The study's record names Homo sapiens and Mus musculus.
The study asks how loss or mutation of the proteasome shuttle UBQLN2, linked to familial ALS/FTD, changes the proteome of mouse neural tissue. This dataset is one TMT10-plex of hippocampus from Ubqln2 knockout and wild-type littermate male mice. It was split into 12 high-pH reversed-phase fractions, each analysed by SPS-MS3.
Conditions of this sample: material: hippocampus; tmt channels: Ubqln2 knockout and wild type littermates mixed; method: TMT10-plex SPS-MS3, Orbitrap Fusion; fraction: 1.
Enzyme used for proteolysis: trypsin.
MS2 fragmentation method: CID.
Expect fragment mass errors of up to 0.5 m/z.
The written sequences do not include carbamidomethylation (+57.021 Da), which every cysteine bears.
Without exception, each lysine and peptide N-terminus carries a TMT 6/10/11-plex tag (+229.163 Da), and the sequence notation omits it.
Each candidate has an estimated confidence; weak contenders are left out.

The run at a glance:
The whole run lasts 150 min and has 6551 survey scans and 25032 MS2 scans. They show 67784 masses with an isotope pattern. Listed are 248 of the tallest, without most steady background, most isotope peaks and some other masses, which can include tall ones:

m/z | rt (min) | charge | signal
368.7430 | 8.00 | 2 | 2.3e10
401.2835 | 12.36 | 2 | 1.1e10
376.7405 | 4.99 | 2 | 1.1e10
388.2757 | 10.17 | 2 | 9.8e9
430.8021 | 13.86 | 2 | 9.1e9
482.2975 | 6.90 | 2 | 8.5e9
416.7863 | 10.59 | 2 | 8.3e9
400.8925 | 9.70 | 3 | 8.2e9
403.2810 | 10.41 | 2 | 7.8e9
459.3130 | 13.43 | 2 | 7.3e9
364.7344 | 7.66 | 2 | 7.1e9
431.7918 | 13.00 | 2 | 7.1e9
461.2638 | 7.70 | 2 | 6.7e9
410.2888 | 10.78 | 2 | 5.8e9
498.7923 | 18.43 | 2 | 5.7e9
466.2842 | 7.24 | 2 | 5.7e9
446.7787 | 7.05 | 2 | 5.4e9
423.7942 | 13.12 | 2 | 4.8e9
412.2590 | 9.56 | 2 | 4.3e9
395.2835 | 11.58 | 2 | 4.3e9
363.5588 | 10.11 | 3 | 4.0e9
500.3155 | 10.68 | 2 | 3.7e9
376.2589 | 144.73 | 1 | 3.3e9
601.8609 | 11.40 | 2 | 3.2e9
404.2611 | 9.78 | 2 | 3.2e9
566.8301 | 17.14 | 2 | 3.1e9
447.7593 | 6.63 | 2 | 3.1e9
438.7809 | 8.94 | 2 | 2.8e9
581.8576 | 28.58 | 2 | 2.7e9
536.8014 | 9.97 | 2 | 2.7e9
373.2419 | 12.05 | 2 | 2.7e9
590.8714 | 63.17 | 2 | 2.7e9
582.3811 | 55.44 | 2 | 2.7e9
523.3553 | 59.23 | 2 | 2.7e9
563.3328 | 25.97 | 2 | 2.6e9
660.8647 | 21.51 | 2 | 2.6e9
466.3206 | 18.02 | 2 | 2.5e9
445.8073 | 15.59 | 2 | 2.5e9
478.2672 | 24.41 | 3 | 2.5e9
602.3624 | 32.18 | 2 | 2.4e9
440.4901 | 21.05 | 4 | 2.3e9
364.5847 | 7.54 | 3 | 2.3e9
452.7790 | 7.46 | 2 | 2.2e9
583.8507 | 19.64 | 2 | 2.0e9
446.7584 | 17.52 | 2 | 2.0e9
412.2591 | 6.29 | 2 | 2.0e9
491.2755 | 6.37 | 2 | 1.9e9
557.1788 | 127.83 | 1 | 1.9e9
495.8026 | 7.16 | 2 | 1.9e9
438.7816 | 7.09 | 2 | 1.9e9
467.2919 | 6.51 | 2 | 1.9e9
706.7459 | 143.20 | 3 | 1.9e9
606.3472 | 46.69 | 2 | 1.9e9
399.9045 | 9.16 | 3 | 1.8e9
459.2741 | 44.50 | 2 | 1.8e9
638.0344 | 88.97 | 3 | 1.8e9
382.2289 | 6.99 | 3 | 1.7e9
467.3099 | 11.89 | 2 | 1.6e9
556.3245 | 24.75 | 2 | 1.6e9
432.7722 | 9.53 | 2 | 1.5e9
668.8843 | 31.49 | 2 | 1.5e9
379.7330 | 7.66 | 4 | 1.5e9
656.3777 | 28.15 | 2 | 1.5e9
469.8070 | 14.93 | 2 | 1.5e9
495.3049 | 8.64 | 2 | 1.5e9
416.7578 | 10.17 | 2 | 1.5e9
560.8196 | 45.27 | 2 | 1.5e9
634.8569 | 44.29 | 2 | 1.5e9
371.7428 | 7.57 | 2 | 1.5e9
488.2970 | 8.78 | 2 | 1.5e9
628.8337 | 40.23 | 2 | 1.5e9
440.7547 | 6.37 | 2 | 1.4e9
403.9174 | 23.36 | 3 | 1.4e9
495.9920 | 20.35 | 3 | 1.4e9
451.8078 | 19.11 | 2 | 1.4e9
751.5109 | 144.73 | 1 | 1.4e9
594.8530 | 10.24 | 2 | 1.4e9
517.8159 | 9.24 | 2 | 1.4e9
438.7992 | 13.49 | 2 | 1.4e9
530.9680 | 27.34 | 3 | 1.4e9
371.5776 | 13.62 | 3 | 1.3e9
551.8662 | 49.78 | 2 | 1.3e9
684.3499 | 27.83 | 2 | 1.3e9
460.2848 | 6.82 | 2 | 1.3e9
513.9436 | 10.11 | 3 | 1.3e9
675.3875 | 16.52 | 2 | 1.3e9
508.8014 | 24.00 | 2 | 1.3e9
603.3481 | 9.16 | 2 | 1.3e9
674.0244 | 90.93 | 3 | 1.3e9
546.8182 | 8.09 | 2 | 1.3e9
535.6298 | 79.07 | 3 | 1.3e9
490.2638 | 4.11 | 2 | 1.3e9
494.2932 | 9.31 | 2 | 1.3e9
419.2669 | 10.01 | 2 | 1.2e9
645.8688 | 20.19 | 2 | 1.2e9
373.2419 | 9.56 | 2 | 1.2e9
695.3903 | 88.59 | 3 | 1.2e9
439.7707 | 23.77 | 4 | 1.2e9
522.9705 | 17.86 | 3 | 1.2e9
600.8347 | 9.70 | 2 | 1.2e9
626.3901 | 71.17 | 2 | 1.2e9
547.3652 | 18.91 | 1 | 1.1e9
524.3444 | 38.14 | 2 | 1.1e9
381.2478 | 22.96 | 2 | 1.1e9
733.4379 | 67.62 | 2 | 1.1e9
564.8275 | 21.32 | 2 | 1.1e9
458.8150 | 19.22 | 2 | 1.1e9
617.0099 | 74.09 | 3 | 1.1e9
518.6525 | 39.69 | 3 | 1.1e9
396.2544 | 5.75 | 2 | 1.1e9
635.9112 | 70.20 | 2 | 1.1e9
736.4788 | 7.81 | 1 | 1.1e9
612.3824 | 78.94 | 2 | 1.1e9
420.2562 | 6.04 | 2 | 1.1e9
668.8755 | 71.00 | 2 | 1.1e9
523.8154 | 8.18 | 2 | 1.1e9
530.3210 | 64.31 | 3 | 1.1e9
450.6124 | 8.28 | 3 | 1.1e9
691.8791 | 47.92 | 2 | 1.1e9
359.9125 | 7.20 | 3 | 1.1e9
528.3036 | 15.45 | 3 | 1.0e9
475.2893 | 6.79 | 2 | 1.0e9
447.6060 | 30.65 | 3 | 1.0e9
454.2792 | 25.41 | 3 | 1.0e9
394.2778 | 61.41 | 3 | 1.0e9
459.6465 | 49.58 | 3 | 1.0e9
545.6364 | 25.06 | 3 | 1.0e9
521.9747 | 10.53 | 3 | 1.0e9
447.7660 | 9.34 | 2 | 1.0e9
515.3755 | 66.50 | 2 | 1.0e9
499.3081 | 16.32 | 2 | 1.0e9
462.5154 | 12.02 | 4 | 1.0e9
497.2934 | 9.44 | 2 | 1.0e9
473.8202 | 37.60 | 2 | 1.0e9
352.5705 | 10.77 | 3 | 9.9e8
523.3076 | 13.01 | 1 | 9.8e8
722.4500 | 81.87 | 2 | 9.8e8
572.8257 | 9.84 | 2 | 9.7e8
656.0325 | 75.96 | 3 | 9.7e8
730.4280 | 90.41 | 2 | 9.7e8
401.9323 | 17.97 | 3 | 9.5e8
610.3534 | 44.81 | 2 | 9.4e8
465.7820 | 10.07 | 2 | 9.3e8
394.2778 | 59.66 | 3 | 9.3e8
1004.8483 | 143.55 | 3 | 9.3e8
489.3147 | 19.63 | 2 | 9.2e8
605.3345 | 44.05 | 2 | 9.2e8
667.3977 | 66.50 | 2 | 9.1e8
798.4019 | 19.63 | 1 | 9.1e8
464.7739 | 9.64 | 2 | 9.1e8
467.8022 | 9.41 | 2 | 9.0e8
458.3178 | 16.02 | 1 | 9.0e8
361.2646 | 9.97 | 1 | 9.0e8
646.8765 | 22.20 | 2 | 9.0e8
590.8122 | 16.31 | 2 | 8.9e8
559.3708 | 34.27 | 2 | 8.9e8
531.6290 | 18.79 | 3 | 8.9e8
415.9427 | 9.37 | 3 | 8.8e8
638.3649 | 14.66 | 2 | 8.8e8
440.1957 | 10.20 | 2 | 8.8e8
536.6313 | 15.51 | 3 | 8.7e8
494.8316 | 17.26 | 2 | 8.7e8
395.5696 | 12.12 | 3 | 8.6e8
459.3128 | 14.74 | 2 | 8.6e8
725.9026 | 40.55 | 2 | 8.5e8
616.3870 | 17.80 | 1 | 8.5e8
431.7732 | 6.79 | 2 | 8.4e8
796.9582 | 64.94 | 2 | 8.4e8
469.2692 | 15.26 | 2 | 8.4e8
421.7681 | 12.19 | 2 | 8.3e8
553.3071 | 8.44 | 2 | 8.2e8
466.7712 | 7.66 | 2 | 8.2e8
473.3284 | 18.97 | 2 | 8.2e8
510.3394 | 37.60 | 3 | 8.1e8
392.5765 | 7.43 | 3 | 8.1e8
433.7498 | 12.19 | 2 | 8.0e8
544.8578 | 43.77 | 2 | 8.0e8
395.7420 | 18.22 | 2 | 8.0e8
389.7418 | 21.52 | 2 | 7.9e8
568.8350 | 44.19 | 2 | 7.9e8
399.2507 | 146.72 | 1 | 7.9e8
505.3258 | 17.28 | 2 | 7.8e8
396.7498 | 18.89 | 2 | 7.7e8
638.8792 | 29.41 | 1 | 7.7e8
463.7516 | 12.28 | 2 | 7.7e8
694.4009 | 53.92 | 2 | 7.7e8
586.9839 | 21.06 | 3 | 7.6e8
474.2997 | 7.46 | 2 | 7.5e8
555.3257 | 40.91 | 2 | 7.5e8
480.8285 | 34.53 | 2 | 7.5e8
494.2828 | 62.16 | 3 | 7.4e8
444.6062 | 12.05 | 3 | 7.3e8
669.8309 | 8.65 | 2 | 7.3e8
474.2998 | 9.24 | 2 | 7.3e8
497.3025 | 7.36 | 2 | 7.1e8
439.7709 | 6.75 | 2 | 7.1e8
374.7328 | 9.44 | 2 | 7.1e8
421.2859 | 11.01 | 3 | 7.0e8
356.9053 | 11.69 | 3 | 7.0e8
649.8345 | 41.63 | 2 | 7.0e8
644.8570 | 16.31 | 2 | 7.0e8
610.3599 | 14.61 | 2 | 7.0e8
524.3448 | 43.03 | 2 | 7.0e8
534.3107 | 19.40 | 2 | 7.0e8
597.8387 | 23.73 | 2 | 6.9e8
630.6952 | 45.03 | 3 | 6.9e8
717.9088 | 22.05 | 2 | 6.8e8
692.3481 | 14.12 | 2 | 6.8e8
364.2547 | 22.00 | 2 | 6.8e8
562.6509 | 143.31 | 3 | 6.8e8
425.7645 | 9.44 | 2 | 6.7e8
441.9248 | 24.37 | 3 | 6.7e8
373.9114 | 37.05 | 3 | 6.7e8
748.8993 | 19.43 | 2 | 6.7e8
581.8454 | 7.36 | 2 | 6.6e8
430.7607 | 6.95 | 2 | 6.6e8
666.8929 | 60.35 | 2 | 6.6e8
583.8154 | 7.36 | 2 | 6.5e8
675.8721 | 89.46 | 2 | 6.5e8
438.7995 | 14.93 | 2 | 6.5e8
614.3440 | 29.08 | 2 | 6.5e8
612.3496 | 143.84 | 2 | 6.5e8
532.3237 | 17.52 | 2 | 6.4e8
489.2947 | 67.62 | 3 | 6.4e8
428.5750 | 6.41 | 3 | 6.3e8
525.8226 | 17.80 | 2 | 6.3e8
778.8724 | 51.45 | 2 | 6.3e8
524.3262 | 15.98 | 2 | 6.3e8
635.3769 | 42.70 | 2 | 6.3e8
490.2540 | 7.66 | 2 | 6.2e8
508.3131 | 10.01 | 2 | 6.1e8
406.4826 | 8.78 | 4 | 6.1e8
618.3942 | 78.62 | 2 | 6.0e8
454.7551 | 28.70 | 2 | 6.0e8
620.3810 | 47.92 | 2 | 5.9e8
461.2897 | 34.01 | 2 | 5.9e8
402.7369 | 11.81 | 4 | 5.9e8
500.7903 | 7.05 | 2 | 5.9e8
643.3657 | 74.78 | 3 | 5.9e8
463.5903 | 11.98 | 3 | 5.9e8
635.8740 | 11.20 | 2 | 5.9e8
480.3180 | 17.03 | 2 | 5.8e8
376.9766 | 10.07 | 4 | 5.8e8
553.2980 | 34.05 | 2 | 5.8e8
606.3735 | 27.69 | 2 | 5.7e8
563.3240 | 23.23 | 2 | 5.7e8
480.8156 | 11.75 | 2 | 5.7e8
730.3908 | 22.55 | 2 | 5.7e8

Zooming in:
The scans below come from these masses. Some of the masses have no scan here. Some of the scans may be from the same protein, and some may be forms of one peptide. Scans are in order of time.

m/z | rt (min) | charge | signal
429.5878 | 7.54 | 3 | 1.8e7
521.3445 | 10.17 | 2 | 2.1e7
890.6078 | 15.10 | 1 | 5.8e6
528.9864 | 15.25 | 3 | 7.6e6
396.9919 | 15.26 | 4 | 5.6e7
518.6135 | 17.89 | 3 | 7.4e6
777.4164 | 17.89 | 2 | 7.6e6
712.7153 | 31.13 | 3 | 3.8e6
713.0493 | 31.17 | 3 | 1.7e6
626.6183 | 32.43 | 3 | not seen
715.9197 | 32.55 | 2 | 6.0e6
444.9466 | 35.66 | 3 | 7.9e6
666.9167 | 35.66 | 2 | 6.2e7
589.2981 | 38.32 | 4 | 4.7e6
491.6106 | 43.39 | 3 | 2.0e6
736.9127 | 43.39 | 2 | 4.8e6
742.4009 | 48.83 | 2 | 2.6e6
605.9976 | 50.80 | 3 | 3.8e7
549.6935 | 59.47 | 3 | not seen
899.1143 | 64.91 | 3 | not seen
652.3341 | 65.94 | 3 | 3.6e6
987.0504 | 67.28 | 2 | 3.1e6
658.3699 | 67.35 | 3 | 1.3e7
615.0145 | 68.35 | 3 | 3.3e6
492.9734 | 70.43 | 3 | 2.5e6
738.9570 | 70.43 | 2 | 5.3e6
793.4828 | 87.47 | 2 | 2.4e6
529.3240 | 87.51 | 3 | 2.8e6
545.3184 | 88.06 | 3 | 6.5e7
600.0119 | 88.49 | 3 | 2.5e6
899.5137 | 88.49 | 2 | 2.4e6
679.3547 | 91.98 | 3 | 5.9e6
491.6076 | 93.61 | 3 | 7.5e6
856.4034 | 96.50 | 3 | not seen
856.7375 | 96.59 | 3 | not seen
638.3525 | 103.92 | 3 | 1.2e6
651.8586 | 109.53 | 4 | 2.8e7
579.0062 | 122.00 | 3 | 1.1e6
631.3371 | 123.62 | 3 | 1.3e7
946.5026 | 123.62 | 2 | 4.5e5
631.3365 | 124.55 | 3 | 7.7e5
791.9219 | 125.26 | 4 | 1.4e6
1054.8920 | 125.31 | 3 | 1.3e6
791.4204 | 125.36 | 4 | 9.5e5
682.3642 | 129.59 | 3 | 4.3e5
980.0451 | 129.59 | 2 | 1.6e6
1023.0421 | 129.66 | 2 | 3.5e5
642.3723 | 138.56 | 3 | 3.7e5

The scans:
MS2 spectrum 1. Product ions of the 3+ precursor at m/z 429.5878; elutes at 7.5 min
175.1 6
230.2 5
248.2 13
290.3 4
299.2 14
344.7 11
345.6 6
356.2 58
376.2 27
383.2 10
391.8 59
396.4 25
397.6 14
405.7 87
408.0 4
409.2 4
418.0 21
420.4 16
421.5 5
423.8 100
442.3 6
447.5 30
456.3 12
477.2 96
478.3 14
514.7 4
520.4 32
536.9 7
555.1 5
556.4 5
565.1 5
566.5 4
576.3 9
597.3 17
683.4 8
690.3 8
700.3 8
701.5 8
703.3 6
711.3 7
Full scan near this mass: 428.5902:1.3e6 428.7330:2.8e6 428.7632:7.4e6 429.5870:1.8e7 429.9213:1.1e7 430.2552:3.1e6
Potential peptides:
* HTENVTK, probability 95%
Protein: Nck-associated protein 1-like (Nckap1l, Q8K1X4)
Assignments: 299.2 -> b3^2+, 356.2 -> b4^2+, 376.2 -> y1, 405.7 -> b5^2+, 423.8 -> precursor-H2O^3+, 456.3 -> b6^2+, 477.2 -> y2, 478.3 -> y2 isotope, 576.3 -> y3, 597.3 -> b3, 690.3 -> y4, 711.3 -> b4

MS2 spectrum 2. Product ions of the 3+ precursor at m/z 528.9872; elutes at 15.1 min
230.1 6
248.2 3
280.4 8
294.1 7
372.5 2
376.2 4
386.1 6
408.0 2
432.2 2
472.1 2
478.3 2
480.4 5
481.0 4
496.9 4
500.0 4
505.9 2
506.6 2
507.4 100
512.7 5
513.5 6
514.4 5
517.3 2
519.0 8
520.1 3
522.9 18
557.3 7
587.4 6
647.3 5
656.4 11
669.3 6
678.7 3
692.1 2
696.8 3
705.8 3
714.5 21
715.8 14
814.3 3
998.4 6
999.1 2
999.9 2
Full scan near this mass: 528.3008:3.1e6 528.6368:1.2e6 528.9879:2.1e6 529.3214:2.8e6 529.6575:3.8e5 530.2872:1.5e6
Potential peptides:
* KPSPSASPTVR, probability 99%
Protein: MICAL-like protein 1 (Micall1, Q8BGT6)
Assignments: 280.4 -> y5^2+, 408.0 -> y8^2+, 478.3 -> b5^2+, 500.0 -> y10^2+, 522.9 -> precursor-H2O^3+, 557.3 -> b7^2+, 587.4 -> b1, 656.4 -> b9^2+ or a2, 814.3 -> y8

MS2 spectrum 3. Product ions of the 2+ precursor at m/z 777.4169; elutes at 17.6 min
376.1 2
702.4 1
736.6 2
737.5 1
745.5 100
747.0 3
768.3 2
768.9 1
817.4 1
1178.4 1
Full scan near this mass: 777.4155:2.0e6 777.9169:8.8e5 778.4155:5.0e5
Potential peptides:
* SSGM(ox)EAQLEK, probability 90%
Protein: Cortactin-binding protein 2 (Cttnbp2, B9EJA2)
Assignments: 1178.4 -> b9

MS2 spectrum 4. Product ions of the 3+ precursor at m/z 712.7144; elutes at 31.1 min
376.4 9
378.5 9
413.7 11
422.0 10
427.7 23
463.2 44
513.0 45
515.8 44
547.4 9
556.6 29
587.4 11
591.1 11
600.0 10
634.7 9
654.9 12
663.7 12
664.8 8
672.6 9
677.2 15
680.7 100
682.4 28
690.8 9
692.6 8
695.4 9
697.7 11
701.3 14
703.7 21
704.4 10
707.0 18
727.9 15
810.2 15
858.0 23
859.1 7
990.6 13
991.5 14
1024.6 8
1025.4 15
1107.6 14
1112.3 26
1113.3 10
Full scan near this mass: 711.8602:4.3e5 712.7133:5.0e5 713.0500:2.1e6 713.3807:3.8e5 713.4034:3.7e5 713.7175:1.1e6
Potential peptides:
* KPAVAVSSQQMESCR, probability 99%
Protein: Cryptochrome-2 (Cry2, Q9R194)
Assignments: 378.5 -> b3^2+, 422.0 -> y3, 427.7 -> b4^2+, 463.2 -> b5^2+, 513.0 -> b6^2+ or y8^2+, 556.6 -> b7^2+ or y9^2+, 587.4 -> b1, 591.1 -> b8-H2O^2+, 600.0 -> b8^2+, 682.4 -> y5 or y12-H2O^2+, 707.0 -> precursor-H2O^3+, 727.9 -> b10^2+, 810.2 -> y6, 858.0 -> b12^2+, 1024.6 -> b6, 1025.4 -> y8, 1112.3 -> y9, 1113.3 -> y9 isotope

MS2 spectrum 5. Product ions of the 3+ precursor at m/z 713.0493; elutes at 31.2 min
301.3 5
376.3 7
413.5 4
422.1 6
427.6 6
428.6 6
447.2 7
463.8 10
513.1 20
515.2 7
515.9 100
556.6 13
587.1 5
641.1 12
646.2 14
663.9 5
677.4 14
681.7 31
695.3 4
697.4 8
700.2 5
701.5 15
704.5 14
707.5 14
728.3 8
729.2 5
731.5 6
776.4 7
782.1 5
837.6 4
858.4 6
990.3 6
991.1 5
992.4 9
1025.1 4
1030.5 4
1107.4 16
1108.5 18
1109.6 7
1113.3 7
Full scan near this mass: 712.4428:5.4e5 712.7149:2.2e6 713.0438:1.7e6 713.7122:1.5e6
Potential peptides:
* KPAVAVSSQQMESCR as its M+1 isotope, probability 60%
* KPAVAVSSQQ(deam)MESCR, probability 10%
* none of these, probability 30%
Protein: Cryptochrome-2 (Cry2, Q9R194), if the peptide is right
Assignments, assuming the first: 422.1 -> y3, 513.1 -> b6^2+ or y8^2+, 556.6 -> b7^2+, 663.9 -> b9^2+, 728.3 -> b10^2+, 837.6 -> b4-NH3

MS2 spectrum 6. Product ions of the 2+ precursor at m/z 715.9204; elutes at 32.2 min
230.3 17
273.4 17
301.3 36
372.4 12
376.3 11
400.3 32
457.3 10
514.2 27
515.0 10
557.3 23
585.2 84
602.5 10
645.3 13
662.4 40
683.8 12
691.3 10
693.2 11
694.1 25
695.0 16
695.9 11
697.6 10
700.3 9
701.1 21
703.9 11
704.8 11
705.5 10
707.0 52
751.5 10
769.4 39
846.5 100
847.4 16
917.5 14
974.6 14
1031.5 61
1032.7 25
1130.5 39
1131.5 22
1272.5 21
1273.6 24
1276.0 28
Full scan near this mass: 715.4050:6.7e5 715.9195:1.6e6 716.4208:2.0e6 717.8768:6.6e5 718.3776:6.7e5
Potential peptides:
* AVGGAPSPPPPVR, probability 99%
Protein: TBC1 domain family member 10B (Tbc1d10b, Q8BHL3)
Assignments: 301.3 -> b1, 400.3 -> b2, 457.3 -> b3, 514.2 -> b4, 585.2 -> b5, 645.3 -> y6-NH3, 662.4 -> y6, 707.0 -> precursor-H2O^2+, 769.4 -> b7, 846.5 -> y8, 847.4 -> y8 isotope, 917.5 -> y9, 974.6 -> y10, 1031.5 -> y11, 1032.7 -> y11 isotope, 1130.5 -> y12, 1131.5 -> y12 isotope

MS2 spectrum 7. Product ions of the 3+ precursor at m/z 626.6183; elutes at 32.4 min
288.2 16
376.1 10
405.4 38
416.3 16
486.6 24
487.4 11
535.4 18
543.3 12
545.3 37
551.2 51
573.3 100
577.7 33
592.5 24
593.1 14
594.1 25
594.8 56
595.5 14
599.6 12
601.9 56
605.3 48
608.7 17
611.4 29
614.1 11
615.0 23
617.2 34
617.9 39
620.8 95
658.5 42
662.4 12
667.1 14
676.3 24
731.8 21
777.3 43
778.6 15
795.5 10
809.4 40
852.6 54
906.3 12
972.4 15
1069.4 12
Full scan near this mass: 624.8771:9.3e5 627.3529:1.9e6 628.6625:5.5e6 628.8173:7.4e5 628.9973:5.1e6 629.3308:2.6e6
Potential peptides:
* SCQGM(ox)YETMEQLR, probability 99%
Protein: TBC1 domain family member 10B (Tbc1d10b, Q8BHL3)
Assignments: 288.2 -> y2, 416.3 -> y3, 486.6 -> b6^2+, 535.4 -> y8^2+, 545.3 -> y4, 551.2 -> b7^2+, 601.9 -> b8^2+, 605.3 -> b3, 608.7 -> y9^2+, 620.8 -> precursor-H2O^3+, 658.5 -> b9-H2O^2+, 662.4 -> b4, 676.3 -> y5, 731.8 -> b10^2+, 777.3 -> y6, 809.4 -> b5, 852.6 -> b12^2+, 906.3 -> y7, 972.4 -> b6, 1069.4 -> y8

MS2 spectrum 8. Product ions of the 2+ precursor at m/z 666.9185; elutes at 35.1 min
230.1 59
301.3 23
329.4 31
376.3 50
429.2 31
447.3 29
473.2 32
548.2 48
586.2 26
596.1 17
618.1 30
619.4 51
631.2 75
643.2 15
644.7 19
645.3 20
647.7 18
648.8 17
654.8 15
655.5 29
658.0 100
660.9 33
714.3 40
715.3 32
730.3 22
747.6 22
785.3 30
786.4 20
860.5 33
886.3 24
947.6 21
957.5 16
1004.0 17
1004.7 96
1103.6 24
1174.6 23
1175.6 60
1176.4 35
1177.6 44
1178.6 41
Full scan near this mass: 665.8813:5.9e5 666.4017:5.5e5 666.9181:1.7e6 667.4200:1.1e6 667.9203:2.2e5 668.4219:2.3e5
Potential peptides:
* VGSLQATAK, probability 99%
Protein: Leucine-rich repeat-containing protein 7 (Lrrc7, Q80TE7)
Assignments: 301.3 -> a1, 329.4 -> b1, 376.3 -> y1, 429.2 -> y2-H2O, 447.3 -> y2, 473.2 -> b3, 548.2 -> y3, 586.2 -> b4, 619.4 -> y4, 658.0 -> precursor-H2O^2+, 714.3 -> b5, 730.3 -> y5-NH3, 747.6 -> y5, 785.3 -> b6, 860.5 -> y6, 886.3 -> b7, 947.6 -> y7, 957.5 -> b8, 1004.7 -> y8

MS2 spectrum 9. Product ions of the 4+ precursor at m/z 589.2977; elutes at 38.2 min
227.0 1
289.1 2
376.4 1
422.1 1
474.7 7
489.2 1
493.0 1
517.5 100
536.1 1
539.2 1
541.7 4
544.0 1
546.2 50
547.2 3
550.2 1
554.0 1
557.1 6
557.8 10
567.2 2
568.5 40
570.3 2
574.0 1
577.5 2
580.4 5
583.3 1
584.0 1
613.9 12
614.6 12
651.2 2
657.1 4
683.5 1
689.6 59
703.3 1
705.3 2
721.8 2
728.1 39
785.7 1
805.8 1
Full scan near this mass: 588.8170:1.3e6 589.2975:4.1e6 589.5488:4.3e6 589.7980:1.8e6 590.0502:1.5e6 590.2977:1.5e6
Potential peptides: no peptide assigned

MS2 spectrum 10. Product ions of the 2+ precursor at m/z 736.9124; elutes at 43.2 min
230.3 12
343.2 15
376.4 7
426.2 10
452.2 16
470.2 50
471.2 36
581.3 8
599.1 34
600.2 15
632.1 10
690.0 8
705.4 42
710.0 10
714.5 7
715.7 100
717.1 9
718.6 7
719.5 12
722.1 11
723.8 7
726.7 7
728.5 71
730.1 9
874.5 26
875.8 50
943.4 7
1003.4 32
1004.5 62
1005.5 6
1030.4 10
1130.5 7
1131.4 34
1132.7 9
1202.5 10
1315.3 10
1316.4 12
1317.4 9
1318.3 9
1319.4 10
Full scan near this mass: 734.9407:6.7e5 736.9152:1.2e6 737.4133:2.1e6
Potential peptides:
* ITSTLEEPTPR, probability 99%
Protein: Dopamine beta-hydroxylase (Dbh, Q64237)
Assignments: 343.2 -> b1, 426.2 -> b2-H2O, 452.2 -> y4-H2O, 470.2 -> y4, 581.3 -> y5-H2O, 599.1 -> y5, 600.2 -> y5 isotope, 632.1 -> b4, 874.5 -> b6, 1003.4 -> b7, 1130.5 -> y10

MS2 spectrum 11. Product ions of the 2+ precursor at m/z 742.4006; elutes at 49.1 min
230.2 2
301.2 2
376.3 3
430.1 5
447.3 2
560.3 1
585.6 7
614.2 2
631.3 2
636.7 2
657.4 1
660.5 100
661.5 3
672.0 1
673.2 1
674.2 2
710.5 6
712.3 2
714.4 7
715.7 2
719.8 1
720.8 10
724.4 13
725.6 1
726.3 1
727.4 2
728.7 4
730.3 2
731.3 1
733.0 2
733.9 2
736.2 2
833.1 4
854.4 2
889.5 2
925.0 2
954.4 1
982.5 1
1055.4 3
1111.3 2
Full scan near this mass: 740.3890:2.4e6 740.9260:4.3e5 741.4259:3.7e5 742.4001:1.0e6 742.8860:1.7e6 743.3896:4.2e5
Potential peptides: unidentified

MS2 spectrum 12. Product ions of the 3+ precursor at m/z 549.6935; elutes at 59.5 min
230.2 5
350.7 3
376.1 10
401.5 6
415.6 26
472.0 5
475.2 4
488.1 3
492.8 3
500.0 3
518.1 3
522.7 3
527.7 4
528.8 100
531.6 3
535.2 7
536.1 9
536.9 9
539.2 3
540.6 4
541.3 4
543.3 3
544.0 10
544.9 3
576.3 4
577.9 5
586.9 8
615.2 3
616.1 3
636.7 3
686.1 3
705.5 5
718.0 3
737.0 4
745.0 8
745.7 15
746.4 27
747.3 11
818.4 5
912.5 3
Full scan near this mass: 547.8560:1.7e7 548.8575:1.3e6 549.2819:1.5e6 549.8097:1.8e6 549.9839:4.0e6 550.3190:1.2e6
Potential peptides:
* KLELETVK, probability 99%
Protein: Band 4.1-like protein 4B (EPB41L4B, Q9H329, Homo sapiens)
Assignments: 350.7 -> b2^2+, 376.1 -> y1, 415.6 -> b3^2+, 475.2 -> y2, 536.1 -> b5^2+, 576.3 -> y3, 586.9 -> b6^2+, 818.4 -> y5

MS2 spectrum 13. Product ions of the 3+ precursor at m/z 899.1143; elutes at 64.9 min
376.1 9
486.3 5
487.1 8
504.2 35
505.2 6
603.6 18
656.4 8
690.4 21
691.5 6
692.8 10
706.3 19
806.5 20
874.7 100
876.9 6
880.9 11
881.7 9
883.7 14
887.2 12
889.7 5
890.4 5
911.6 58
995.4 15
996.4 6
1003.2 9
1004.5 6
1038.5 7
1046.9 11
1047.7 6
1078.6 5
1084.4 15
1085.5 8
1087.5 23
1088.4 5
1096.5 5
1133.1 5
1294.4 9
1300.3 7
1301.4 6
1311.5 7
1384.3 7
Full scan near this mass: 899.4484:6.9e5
Potential peptides:
* TCTNPAPLN(deam)GGAFCEGQSVQK, probability 90%
Protein: Netrin receptor UNC5C (Unc5c, O08747)
Assignments: 376.1 -> y1, 487.1 -> y2-NH3, 504.2 -> y2, 505.2 -> y2 isotope, 603.6 -> y3, 656.4 -> y9^2+, 690.4 -> y4, 691.5 -> y4 isotope, 692.8 -> b12^2+, 706.3 -> b4, 806.5 -> y13^2+, 911.6 -> y15^2+, 995.4 -> y17^2+, 1003.2 -> b17^2+, 1004.5 -> y7, 1046.9 -> b18^2+, 1084.4 -> b8, 1085.5 -> b8 isotope, 1087.5 -> b19-H2O^2+, 1096.5 -> b19^2+, 1294.4 -> y9-NH3, 1311.5 -> y9

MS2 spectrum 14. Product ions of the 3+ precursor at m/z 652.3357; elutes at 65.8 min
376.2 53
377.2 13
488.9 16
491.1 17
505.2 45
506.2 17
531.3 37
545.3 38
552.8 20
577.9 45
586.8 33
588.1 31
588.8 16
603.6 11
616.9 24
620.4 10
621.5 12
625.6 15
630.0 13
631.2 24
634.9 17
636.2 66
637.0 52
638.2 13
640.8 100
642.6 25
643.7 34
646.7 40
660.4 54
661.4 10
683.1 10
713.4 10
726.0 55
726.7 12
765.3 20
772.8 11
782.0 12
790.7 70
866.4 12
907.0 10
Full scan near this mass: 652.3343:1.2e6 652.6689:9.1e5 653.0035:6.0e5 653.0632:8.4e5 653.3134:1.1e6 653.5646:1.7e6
Potential peptides:
* STLPDMNTTEMEK, probability 99%
Protein: TBC1 domain family member 4 (Tbc1d4, Q8BYJ6)
Assignments: 376.2 -> y1, 377.2 -> y1 isotope, 505.2 -> y2, 506.2 -> y2 isotope, 531.3 -> b3, 545.3 -> b8^2+, 586.8 -> b9-H2O^2+, 636.2 -> y3, 660.4 -> b10^2+, 726.0 -> b11^2+, 765.3 -> y4, 790.7 -> b12^2+, 866.4 -> y5

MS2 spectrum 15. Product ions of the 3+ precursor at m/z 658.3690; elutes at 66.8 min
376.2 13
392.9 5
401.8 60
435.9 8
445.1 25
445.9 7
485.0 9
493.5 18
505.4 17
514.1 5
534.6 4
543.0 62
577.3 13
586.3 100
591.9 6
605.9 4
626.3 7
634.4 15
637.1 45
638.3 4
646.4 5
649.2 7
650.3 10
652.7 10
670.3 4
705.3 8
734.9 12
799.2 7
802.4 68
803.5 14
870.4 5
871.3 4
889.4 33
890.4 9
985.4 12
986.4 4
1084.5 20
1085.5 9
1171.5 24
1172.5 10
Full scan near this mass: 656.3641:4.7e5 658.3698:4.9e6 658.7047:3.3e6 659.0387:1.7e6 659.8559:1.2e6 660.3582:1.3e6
Potential peptides:
* GVVTNGLDVSPAEEK, probability 99%
Protein: Neurofilament medium polypeptide (Nefm, P08553)
Assignments: 376.2 -> y1, 401.8 -> y5^2+, 435.9 -> b7^2+, 445.1 -> y6^2+, 493.5 -> b8^2+, 505.4 -> y2, 543.0 -> b9^2+, 577.3 -> b10-H2O^2+, 586.3 -> b4 or b10^2+, 634.4 -> y3, 637.1 -> y10^2+, 652.7 -> precursor-H2O^3+, 670.3 -> b12^2+, 705.3 -> y4, 734.9 -> b13^2+, 802.4 -> y5, 803.5 -> y5 isotope, 870.4 -> b7, 889.4 -> y6, 890.4 -> y6 isotope, 985.4 -> b8, 986.4 -> b8 isotope, 1084.5 -> b9, 1085.5 -> b9 isotope, 1171.5 -> b10, 1172.5 -> b10 isotope

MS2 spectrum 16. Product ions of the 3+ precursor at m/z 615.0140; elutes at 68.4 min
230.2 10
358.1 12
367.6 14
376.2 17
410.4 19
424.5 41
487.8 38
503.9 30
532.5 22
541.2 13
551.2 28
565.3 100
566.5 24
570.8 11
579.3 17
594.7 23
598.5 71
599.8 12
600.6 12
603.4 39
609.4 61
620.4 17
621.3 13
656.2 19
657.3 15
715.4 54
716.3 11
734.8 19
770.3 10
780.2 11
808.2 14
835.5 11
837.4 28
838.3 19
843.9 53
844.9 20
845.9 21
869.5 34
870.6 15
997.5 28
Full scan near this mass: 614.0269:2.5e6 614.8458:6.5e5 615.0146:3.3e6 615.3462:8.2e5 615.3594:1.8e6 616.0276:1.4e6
Potential peptides:
* VVIDNVHGCPFK, probability 99%
Protein: FAST kinase domain-containing protein 2, mitochondrial (Fastkd2, Q922E6)
Assignments: 358.1 -> y1-H2O, 376.2 -> y1, 487.8 -> y6^2+, 503.9 -> b7^2+, 532.5 -> b8^2+, 541.2 -> b3, 594.7 -> y8^2+, 603.4 -> b9-H2O^2+ or y3-NH3, 620.4 -> y3, 656.2 -> b4, 734.8 -> b11^2+, 770.3 -> b5, 780.2 -> y4, 837.4 -> y5, 838.3 -> y5 isotope, 869.5 -> b6, 870.6 -> b6 isotope

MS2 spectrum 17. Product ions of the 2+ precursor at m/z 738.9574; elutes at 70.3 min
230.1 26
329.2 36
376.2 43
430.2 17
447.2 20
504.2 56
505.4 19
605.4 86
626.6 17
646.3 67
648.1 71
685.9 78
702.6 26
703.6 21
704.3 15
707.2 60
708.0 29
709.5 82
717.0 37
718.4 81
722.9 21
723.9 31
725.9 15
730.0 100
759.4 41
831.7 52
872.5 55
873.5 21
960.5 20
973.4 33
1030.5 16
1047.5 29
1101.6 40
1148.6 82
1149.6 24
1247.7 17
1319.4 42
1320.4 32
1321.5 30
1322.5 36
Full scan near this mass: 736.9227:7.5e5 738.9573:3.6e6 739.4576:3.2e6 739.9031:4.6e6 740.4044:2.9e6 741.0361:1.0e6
Potential peptides:
* VTSELLTGAK, probability 99%
Protein: Transmembrane protein 132E (Tmem132e, Q6IEE6)
Assignments: 329.2 -> b1, 376.2 -> y1, 430.2 -> b2, 447.2 -> y2, 504.2 -> y3, 505.4 -> y3 isotope, 605.4 -> y4, 646.3 -> b4, 718.4 -> y5, 730.0 -> precursor-H2O^2+, 759.4 -> b5, 831.7 -> y6, 872.5 -> b6, 873.5 -> b6 isotope, 960.5 -> y7, 973.4 -> b7, 1030.5 -> b8, 1047.5 -> y8, 1101.6 -> b9, 1148.6 -> y9, 1149.6 -> y9 isotope

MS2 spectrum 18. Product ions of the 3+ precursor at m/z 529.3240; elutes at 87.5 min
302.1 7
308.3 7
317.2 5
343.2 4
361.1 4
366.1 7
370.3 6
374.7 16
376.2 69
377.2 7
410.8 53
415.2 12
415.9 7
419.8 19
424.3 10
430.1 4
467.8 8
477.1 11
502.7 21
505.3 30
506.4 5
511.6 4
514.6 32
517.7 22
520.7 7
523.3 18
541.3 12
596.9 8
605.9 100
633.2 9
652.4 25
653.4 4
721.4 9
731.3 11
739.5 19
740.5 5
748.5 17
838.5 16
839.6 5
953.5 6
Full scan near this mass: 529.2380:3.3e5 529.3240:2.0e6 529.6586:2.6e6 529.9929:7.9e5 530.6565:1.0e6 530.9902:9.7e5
Potential peptides:
* LPLVSVN(deam)QEK, probability 98%
Protein: Calcium-activated potassium channel subunit alpha-1 (Kcnma1, Q08460)
Assignments: 317.2 -> y3^2+, 343.2 -> b1, 370.3 -> b5^2+, 374.7 -> y4^2+, 376.2 -> y1, 377.2 -> y1 isotope, 410.8 -> b6-H2O^2+, 415.2 -> y5-H2O^2+, 419.8 -> b6^2+, 424.3 -> y5^2+, 467.8 -> y6^2+, 477.1 -> b7^2+, 505.3 -> y2, 506.4 -> y2 isotope, 517.7 -> y7^2+, 523.3 -> precursor-H2O^3+, 541.3 -> b8^2+, 596.9 -> b9-H2O^2+, 605.9 -> b9^2+, 633.2 -> y3, 652.4 -> b4, 653.4 -> b4 isotope, 721.4 -> b5-H2O, 731.3 -> y4-NH3, 739.5 -> b5, 740.5 -> b5 isotope, 748.5 -> y4, 838.5 -> b6, 839.6 -> b6 isotope, 953.5 -> b7

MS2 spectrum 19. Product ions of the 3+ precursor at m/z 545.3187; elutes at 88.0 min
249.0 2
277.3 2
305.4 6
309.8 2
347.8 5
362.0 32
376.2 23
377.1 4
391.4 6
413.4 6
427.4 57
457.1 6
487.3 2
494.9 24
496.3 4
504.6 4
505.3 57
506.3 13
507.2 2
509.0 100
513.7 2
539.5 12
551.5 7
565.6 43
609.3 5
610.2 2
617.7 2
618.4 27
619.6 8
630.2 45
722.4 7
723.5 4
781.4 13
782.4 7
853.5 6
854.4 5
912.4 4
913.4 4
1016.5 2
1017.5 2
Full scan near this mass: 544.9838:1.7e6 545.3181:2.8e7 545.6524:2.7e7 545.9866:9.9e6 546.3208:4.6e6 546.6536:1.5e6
Potential peptides:
* EHLLMYLEK, probability 99%
Protein: Tropomodulin-2 (Tmod2, Q9JKK7)
Assignments: 305.4 -> b3^2+, 309.8 -> y3^2+, 362.0 -> b4^2+, 376.2 -> y1, 377.1 -> y1 isotope, 391.4 -> y4^2+, 427.4 -> b5^2+, 487.3 -> y2-H2O, 496.3 -> b2, 505.3 -> y2, 506.3 -> y2 isotope, 509.0 -> b6^2+, 539.5 -> precursor-H2O^3+, 565.6 -> b7^2+, 609.3 -> b3, 610.2 -> b3 isotope, 618.4 -> y3, 619.6 -> y3 isotope, 630.2 -> b8^2+, 722.4 -> b4, 723.5 -> b4 isotope, 781.4 -> y4, 782.4 -> y4 isotope, 853.5 -> b5, 912.4 -> y5, 1016.5 -> b6

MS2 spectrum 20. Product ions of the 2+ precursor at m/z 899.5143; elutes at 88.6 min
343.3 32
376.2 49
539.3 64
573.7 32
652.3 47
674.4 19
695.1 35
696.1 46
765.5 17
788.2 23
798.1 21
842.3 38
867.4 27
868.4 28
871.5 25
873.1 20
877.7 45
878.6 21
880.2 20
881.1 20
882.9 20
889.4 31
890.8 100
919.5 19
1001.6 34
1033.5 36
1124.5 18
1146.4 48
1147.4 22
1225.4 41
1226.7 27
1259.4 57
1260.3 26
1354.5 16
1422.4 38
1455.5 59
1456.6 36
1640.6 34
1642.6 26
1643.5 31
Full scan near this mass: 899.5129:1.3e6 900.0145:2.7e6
Potential peptides:
* ITETNMNIIYK, probability 99%
Protein: Mitochondrial calcium uniporter regulator 1 (Mcur1, Q9CXD6)
Assignments: 343.3 -> b1, 376.2 -> y1, 539.3 -> y2, 652.3 -> y3, 674.4 -> b4, 765.5 -> y4, 788.2 -> b5, 890.8 -> precursor-H2O^2+, 919.5 -> b6, 1033.5 -> b7, 1124.5 -> y7, 1146.4 -> b8, 1147.4 -> b8 isotope, 1225.4 -> y8, 1259.4 -> b9, 1260.3 -> b9 isotope, 1354.5 -> y9, 1455.5 -> y10, 1456.6 -> y10 isotope

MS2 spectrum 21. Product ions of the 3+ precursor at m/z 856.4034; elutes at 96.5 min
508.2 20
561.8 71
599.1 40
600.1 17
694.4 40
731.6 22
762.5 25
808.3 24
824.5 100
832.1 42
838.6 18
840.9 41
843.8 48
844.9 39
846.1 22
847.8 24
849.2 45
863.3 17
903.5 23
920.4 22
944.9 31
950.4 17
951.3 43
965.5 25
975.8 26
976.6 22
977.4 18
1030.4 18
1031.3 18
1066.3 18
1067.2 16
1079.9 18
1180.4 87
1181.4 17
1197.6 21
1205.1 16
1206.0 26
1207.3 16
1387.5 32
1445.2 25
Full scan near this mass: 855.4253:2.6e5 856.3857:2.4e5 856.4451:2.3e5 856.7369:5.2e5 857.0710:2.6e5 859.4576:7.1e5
Potential peptides:
* DLASSCTSEPALDAASYYNFR, probability 90%
Protein: Tectonic-3 (Tctn3, Q8R2Q6)
Assignments: 599.1 -> y4, 600.1 -> y4 isotope, 694.4 -> y12^2+, 731.6 -> b12^2+, 762.5 -> y5, 824.5 -> b14^2+, 849.2 -> y6, 863.3 -> b6, 903.5 -> b16^2+, 920.4 -> y7, 1066.3 -> b18^2+, 1180.4 -> b9, 1181.4 -> b9 isotope, 1387.5 -> y12

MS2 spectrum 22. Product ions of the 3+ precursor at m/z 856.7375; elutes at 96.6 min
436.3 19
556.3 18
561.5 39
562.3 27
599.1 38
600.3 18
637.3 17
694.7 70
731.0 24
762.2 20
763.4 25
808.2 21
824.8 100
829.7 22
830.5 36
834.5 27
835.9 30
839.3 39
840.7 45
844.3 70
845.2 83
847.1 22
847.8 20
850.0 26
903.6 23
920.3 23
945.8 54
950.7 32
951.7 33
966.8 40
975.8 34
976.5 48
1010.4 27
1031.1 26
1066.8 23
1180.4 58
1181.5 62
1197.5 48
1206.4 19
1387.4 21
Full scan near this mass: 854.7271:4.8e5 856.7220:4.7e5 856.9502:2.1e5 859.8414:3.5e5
Potential peptides:
* DLASSCTSEPALDAASYYNFR as its M+1 isotope, probability 85%
* none of these, probability 15%
Protein: Tectonic-3 (Tctn3, Q8R2Q6)
Assignments: 436.3 -> y3, 599.1 -> y4, 600.3 -> y4 isotope, 637.3 -> y11-NH3^2+ or y11-H2O^2+, 694.7 -> y12^2+, 762.2 -> y5, 824.8 -> b14^2+, 903.6 -> b16^2+, 920.3 -> y7, 976.5 -> y17^2+, 1066.8 -> b18^2+, 1180.4 -> b9

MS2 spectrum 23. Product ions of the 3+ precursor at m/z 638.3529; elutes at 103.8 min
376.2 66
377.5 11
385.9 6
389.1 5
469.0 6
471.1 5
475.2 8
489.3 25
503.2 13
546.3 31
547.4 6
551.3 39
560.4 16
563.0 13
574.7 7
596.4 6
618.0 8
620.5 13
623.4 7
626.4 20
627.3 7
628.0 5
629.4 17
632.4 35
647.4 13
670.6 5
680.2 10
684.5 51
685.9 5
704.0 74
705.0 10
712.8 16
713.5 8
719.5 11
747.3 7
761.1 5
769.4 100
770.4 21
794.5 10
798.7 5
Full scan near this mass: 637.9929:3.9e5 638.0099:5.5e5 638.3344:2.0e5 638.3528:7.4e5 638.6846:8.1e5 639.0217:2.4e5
Potential peptides:
* SDAPPTSSFFTGLK, probability 99%
Protein: SH3 domain-binding protein 4 (Sh3bp4, Q921I6)
Assignments: 376.2 -> y1, 475.2 -> a3, 489.3 -> y2, 503.2 -> b3, 546.3 -> y3, 547.4 -> y3 isotope, 551.3 -> b9-H2O^2+, 560.4 -> b9^2+, 629.4 -> y4-H2O, 632.4 -> precursor-H2O^3+, 647.4 -> y4, 684.5 -> b11^2+, 704.0 -> b12-H2O^2+, 712.8 -> b12^2+, 769.4 -> b13^2+, 794.5 -> y5

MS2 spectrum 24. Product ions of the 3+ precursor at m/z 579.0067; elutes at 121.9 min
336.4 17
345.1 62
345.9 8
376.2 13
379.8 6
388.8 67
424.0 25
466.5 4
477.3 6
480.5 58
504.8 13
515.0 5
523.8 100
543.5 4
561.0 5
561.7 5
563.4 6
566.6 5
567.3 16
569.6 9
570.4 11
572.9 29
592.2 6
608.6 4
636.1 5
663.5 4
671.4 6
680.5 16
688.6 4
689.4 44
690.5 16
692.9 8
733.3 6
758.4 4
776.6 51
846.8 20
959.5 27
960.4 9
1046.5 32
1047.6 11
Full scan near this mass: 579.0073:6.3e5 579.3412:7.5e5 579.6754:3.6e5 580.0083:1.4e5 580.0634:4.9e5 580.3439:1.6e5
Potential peptides:
* FEINLISPDTK, probability 99%
Protein: TBC1 domain family member 4 (Tbc1d4, Q8BYJ6)
Assignments: 345.1 -> y4^2+, 376.2 -> y1, 379.8 -> y5-H2O^2+, 388.8 -> y5^2+, 424.0 -> b5^2+, 477.3 -> y2, 480.5 -> b6^2+, 523.8 -> b7^2+, 563.4 -> b8-H2O^2+, 592.2 -> y3, 680.5 -> b10^2+, 689.4 -> y4, 690.5 -> y4 isotope, 733.3 -> b4, 758.4 -> y5-H2O, 959.5 -> b6, 960.4 -> b6 isotope, 1046.5 -> b7, 1047.6 -> b7 isotope

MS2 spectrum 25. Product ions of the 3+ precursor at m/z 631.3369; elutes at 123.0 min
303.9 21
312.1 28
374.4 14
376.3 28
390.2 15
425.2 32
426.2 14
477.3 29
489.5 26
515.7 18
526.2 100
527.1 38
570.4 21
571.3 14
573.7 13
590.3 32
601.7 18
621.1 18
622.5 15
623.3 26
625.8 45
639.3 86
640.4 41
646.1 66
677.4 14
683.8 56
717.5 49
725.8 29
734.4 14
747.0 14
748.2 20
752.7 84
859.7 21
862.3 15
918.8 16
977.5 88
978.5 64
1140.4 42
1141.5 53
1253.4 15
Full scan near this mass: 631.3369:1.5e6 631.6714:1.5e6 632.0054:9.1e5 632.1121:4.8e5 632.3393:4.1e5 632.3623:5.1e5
Potential peptides:
* CPFIDDYILTLHR, probability 99%
Protein: Calcium/calmodulin-dependent protein kinase kinase 1 (Camkk1, Q8VBY2)
Assignments: 312.1 -> y2, 374.4 -> b4^2+, 390.2 -> b1, 425.2 -> y3, 489.5 -> b6^2+, 515.7 -> y8^2+, 526.2 -> y4, 527.1 -> y4 isotope, 573.7 -> y9^2+, 639.3 -> y5, 640.4 -> y5 isotope, 683.8 -> b9^2+, 734.4 -> b10^2+ or y6-H2O, 859.7 -> b12^2+, 862.3 -> b5, 977.5 -> b6, 978.5 -> b6 isotope, 1140.4 -> b7, 1253.4 -> b8

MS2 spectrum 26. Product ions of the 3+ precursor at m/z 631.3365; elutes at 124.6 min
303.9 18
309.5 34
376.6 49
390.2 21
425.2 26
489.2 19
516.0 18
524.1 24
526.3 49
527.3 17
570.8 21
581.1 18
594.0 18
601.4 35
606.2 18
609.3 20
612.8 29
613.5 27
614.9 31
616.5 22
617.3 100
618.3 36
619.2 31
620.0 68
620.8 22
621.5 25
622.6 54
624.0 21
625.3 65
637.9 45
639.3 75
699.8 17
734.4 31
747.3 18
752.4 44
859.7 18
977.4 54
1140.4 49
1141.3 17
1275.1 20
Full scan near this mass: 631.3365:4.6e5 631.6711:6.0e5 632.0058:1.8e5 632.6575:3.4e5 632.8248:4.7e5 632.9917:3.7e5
Same precursor as scan 25, but 2 min later. The peaks in common include that scan's b6, b6^2+, b7, b12^2+, y3, y4, y5 and y8^2+.
Potential peptides:
* CPFIDDYILTLHR, probability 99%
Protein: Calcium/calmodulin-dependent protein kinase kinase 1 (Camkk1, Q8VBY2)
Assignments: 376.6 -> y6^2+, 390.2 -> b1, 425.2 -> y3, 489.2 -> b6^2+, 516.0 -> y8^2+, 526.3 -> y4, 527.3 -> y4 isotope, 570.8 -> b7^2+, 606.2 -> a3, 625.3 -> precursor-H2O^3+, 639.3 -> y5, 734.4 -> b10^2+, 747.3 -> b4, 752.4 -> y6, 859.7 -> b12^2+, 977.4 -> b6, 1140.4 -> b7, 1141.3 -> b7 isotope

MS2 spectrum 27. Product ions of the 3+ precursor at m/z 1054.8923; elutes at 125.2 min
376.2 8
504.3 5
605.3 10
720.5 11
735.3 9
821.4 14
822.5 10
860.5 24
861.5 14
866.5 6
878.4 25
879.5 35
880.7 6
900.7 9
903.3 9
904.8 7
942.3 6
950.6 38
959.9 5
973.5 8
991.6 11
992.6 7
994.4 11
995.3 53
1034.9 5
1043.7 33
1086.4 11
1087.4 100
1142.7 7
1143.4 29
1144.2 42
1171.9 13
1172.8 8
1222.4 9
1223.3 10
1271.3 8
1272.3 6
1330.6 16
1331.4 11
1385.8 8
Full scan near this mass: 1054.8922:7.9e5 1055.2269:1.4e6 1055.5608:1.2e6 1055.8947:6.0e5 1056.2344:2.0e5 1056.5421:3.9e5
Potential peptides:
* TQEFPAPAAETGAETSVALALGTDTQK, probability 90%
Protein: TBC1 domain family member 10B (Tbc1d10b, Q8BHL3)
Assignments: 376.2 -> y1, 504.3 -> y2, 605.3 -> y3, 720.5 -> y4, 735.3 -> b4, 821.4 -> y5, 860.5 -> y6-H2O, 861.5 -> y6-H2O isotope, 878.4 -> y6, 903.3 -> b6, 973.5 -> y7-H2O, 991.6 -> y7, 992.6 -> y7 isotope, 994.4 -> b18^2+, 1086.4 -> b20^2+, 1142.7 -> b9, 1143.4 -> b21^2+, 1171.9 -> b22^2+, 1222.4 -> b23^2+, 1330.6 -> b25^2+

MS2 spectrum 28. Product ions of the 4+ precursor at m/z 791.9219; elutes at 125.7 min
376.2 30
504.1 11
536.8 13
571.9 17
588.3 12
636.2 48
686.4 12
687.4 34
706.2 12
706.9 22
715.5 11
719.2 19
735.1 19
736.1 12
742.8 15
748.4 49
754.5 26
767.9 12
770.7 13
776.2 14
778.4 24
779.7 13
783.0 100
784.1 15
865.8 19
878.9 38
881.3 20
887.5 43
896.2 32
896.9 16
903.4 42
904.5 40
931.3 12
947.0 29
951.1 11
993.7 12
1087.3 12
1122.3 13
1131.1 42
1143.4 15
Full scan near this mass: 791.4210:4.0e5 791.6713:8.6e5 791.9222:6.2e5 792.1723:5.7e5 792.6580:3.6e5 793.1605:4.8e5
Potential peptides:
* TQEFPAPAAETGAETSVALALGTDTQK as its M+2 isotope, probability 90%
Protein: TBC1 domain family member 10B (Tbc1d10b, Q8BHL3)
Assignments: 376.2 -> y1, 504.1 -> y2, 735.1 -> b4, 767.9 -> y13^2+, 865.8 -> b15^2+, 896.2 -> y16^2+, 903.4 -> b6, 947.0 -> y17^2+, 1131.1 -> y21^2+, 1143.4 -> b21^2+

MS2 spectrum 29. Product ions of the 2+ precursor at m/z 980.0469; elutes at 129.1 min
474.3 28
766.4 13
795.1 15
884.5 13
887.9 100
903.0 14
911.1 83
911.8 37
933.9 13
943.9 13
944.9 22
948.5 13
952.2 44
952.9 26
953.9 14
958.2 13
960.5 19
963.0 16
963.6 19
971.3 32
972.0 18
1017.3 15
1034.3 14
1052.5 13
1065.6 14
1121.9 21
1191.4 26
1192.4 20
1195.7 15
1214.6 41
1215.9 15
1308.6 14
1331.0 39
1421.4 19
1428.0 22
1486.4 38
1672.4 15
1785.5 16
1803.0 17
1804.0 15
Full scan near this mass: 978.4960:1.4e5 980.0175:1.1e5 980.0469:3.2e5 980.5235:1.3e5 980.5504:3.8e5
Potential peptides:
* EDFSSLSAQLLYK, probability 50%
* none of these, probability 50%
Protein: Rabankyrin-5 (Ankfy1, Q810B6), if the peptide is right
Assignments: 474.3 -> b2, 971.3 -> precursor-H2O^2+

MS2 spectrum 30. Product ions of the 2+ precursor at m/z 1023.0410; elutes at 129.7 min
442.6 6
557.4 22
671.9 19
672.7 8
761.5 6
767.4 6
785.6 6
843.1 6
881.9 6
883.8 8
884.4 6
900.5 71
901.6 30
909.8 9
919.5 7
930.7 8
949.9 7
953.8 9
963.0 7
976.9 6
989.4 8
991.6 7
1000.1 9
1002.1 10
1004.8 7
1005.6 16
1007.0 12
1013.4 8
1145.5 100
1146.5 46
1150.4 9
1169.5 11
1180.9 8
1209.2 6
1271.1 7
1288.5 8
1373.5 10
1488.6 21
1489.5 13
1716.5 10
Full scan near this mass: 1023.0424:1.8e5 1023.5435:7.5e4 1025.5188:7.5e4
Potential peptides:
* VLDDLDPESATLPAGFR, probability 99%
Protein: Tropomodulin-2 (Tmod2, Q9JKK7)
Assignments: 557.4 -> b3, 761.5 -> y7, 767.4 -> b5-H2O, 900.5 -> b6, 901.6 -> b6 isotope, 919.5 -> y9, 1145.5 -> y11, 1146.5 -> y11 isotope, 1373.5 -> y13, 1488.6 -> y14, 1489.5 -> y14 isotope, 1716.5 -> y16

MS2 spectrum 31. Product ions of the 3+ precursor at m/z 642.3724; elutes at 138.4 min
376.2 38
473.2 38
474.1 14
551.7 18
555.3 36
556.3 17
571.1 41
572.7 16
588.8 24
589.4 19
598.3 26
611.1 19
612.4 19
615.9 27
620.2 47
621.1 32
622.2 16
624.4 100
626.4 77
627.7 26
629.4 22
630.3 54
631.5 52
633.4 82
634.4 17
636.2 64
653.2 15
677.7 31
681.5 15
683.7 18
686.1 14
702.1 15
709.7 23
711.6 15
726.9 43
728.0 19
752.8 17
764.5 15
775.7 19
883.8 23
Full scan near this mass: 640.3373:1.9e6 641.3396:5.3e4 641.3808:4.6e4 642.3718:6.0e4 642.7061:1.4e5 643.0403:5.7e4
Potential peptides: unknown

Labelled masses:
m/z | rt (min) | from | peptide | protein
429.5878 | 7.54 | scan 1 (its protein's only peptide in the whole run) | HTENVTK | Nckap1l (rests on one peptide)
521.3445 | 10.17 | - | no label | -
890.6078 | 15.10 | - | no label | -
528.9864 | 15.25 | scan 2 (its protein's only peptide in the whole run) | KPSPSASPTVR | Micall1 (rests on one peptide)
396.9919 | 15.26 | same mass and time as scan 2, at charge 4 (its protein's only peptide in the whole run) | KPSPSASPTVR | Micall1 (rests on one peptide)
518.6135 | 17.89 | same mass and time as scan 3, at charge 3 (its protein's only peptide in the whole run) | SSGM(ox)EAQLEK | Cttnbp2 (rests on one peptide)
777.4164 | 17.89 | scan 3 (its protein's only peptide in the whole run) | SSGM(ox)EAQLEK | Cttnbp2 (rests on one peptide)
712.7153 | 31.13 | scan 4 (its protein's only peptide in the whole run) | KPAVAVSSQQMESCR | Cry2 (rests on one peptide)
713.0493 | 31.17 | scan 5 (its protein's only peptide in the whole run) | KPAVAVSSQQMESCR as its M+1 isotope (uncertain) | Cry2, if the peptide is right (rests on one peptide)
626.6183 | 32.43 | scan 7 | SCQGM(ox)YETMEQLR | Tbc1d10b
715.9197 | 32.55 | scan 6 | AVGGAPSPPPPVR | Tbc1d10b
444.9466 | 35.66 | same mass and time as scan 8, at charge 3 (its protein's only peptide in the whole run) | VGSLQATAK | Lrrc7 (rests on one peptide)
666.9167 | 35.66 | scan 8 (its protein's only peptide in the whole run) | VGSLQATAK | Lrrc7 (rests on one peptide)
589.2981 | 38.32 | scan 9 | no label | -
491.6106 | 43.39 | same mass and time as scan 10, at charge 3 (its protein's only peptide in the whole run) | ITSTLEEPTPR | Dbh (rests on one peptide)
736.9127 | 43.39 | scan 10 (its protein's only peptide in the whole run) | ITSTLEEPTPR | Dbh (rests on one peptide)
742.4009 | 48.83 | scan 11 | no label | -
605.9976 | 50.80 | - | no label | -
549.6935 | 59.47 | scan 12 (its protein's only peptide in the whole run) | KLELETVK | EPB41L4B (rests on one peptide)
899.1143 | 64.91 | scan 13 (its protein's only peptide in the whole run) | TCTNPAPLN(deam)GGAFCEGQSVQK | Unc5c (rests on one peptide)
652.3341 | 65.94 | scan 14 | STLPDMNTTEMEK | Tbc1d4
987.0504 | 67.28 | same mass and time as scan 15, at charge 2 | GVVTNGLDVSPAEEK | Nefm
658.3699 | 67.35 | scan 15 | GVVTNGLDVSPAEEK | Nefm
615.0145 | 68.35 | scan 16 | VVIDNVHGCPFK | Fastkd2
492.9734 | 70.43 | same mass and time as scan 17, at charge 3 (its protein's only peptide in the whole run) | VTSELLTGAK | Tmem132e (rests on one peptide)
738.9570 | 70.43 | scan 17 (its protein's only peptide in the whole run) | VTSELLTGAK | Tmem132e (rests on one peptide)
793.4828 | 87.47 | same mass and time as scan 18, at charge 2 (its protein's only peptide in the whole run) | LPLVSVN(deam)QEK | Kcnma1 (rests on one peptide)
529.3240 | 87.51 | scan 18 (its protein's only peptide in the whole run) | LPLVSVN(deam)QEK | Kcnma1 (rests on one peptide)
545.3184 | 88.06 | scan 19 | EHLLMYLEK | Tmod2
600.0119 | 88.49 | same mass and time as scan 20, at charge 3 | ITETNMNIIYK | Mcur1
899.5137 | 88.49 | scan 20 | ITETNMNIIYK | Mcur1
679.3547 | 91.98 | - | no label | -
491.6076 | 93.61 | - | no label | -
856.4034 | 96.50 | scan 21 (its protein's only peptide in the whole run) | DLASSCTSEPALDAASYYNFR | Tctn3 (rests on one peptide)
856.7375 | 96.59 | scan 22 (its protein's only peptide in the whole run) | DLASSCTSEPALDAASYYNFR as its M+1 isotope | Tctn3 (rests on one peptide)
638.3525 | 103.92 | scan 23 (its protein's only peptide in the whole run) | SDAPPTSSFFTGLK | Sh3bp4 (rests on one peptide)
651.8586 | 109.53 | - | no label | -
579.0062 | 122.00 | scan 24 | FEINLISPDTK | Tbc1d4
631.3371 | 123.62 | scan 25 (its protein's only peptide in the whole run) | CPFIDDYILTLHR | Camkk1 (rests on one peptide)
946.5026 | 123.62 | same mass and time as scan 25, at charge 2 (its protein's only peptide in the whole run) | CPFIDDYILTLHR | Camkk1 (rests on one peptide)
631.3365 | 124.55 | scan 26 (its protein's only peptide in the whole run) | CPFIDDYILTLHR | Camkk1 (rests on one peptide)
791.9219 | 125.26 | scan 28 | TQEFPAPAAETGAETSVALALGTDTQK as its M+2 isotope | Tbc1d10b
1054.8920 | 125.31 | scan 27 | TQEFPAPAAETGAETSVALALGTDTQK | Tbc1d10b
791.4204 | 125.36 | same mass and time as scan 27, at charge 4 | TQEFPAPAAETGAETSVALALGTDTQK | Tbc1d10b
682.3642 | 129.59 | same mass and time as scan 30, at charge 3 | VLDDLDPESATLPAGFR | Tmod2
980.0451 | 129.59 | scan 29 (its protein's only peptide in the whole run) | EDFSSLSAQLLYK (uncertain) | Ankfy1, if the peptide is right (rests on one peptide)
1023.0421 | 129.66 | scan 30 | VLDDLDPESATLPAGFR | Tmod2
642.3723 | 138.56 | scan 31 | no label | -

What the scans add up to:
- Scans 6, 7, 27 and 28: 3 peptides of TBC1 domain family member 10B (Tbc1d10b, Q8BHL3). These scans cover residues 96-122, 558-570 and 658-670 of its 798 residues.
- Scans 14 and 24: 2 peptides of TBC1 domain family member 4 (Tbc1d4, Q8BYJ6). These scans cover residues 371-381 and 1155-1167 of its 1307 residues.
- Scans 19 and 30: 2 peptides of Tropomodulin-2 (Tmod2, Q9JKK7). These scans cover residues 35-51 and 67-75 of its 351 residues.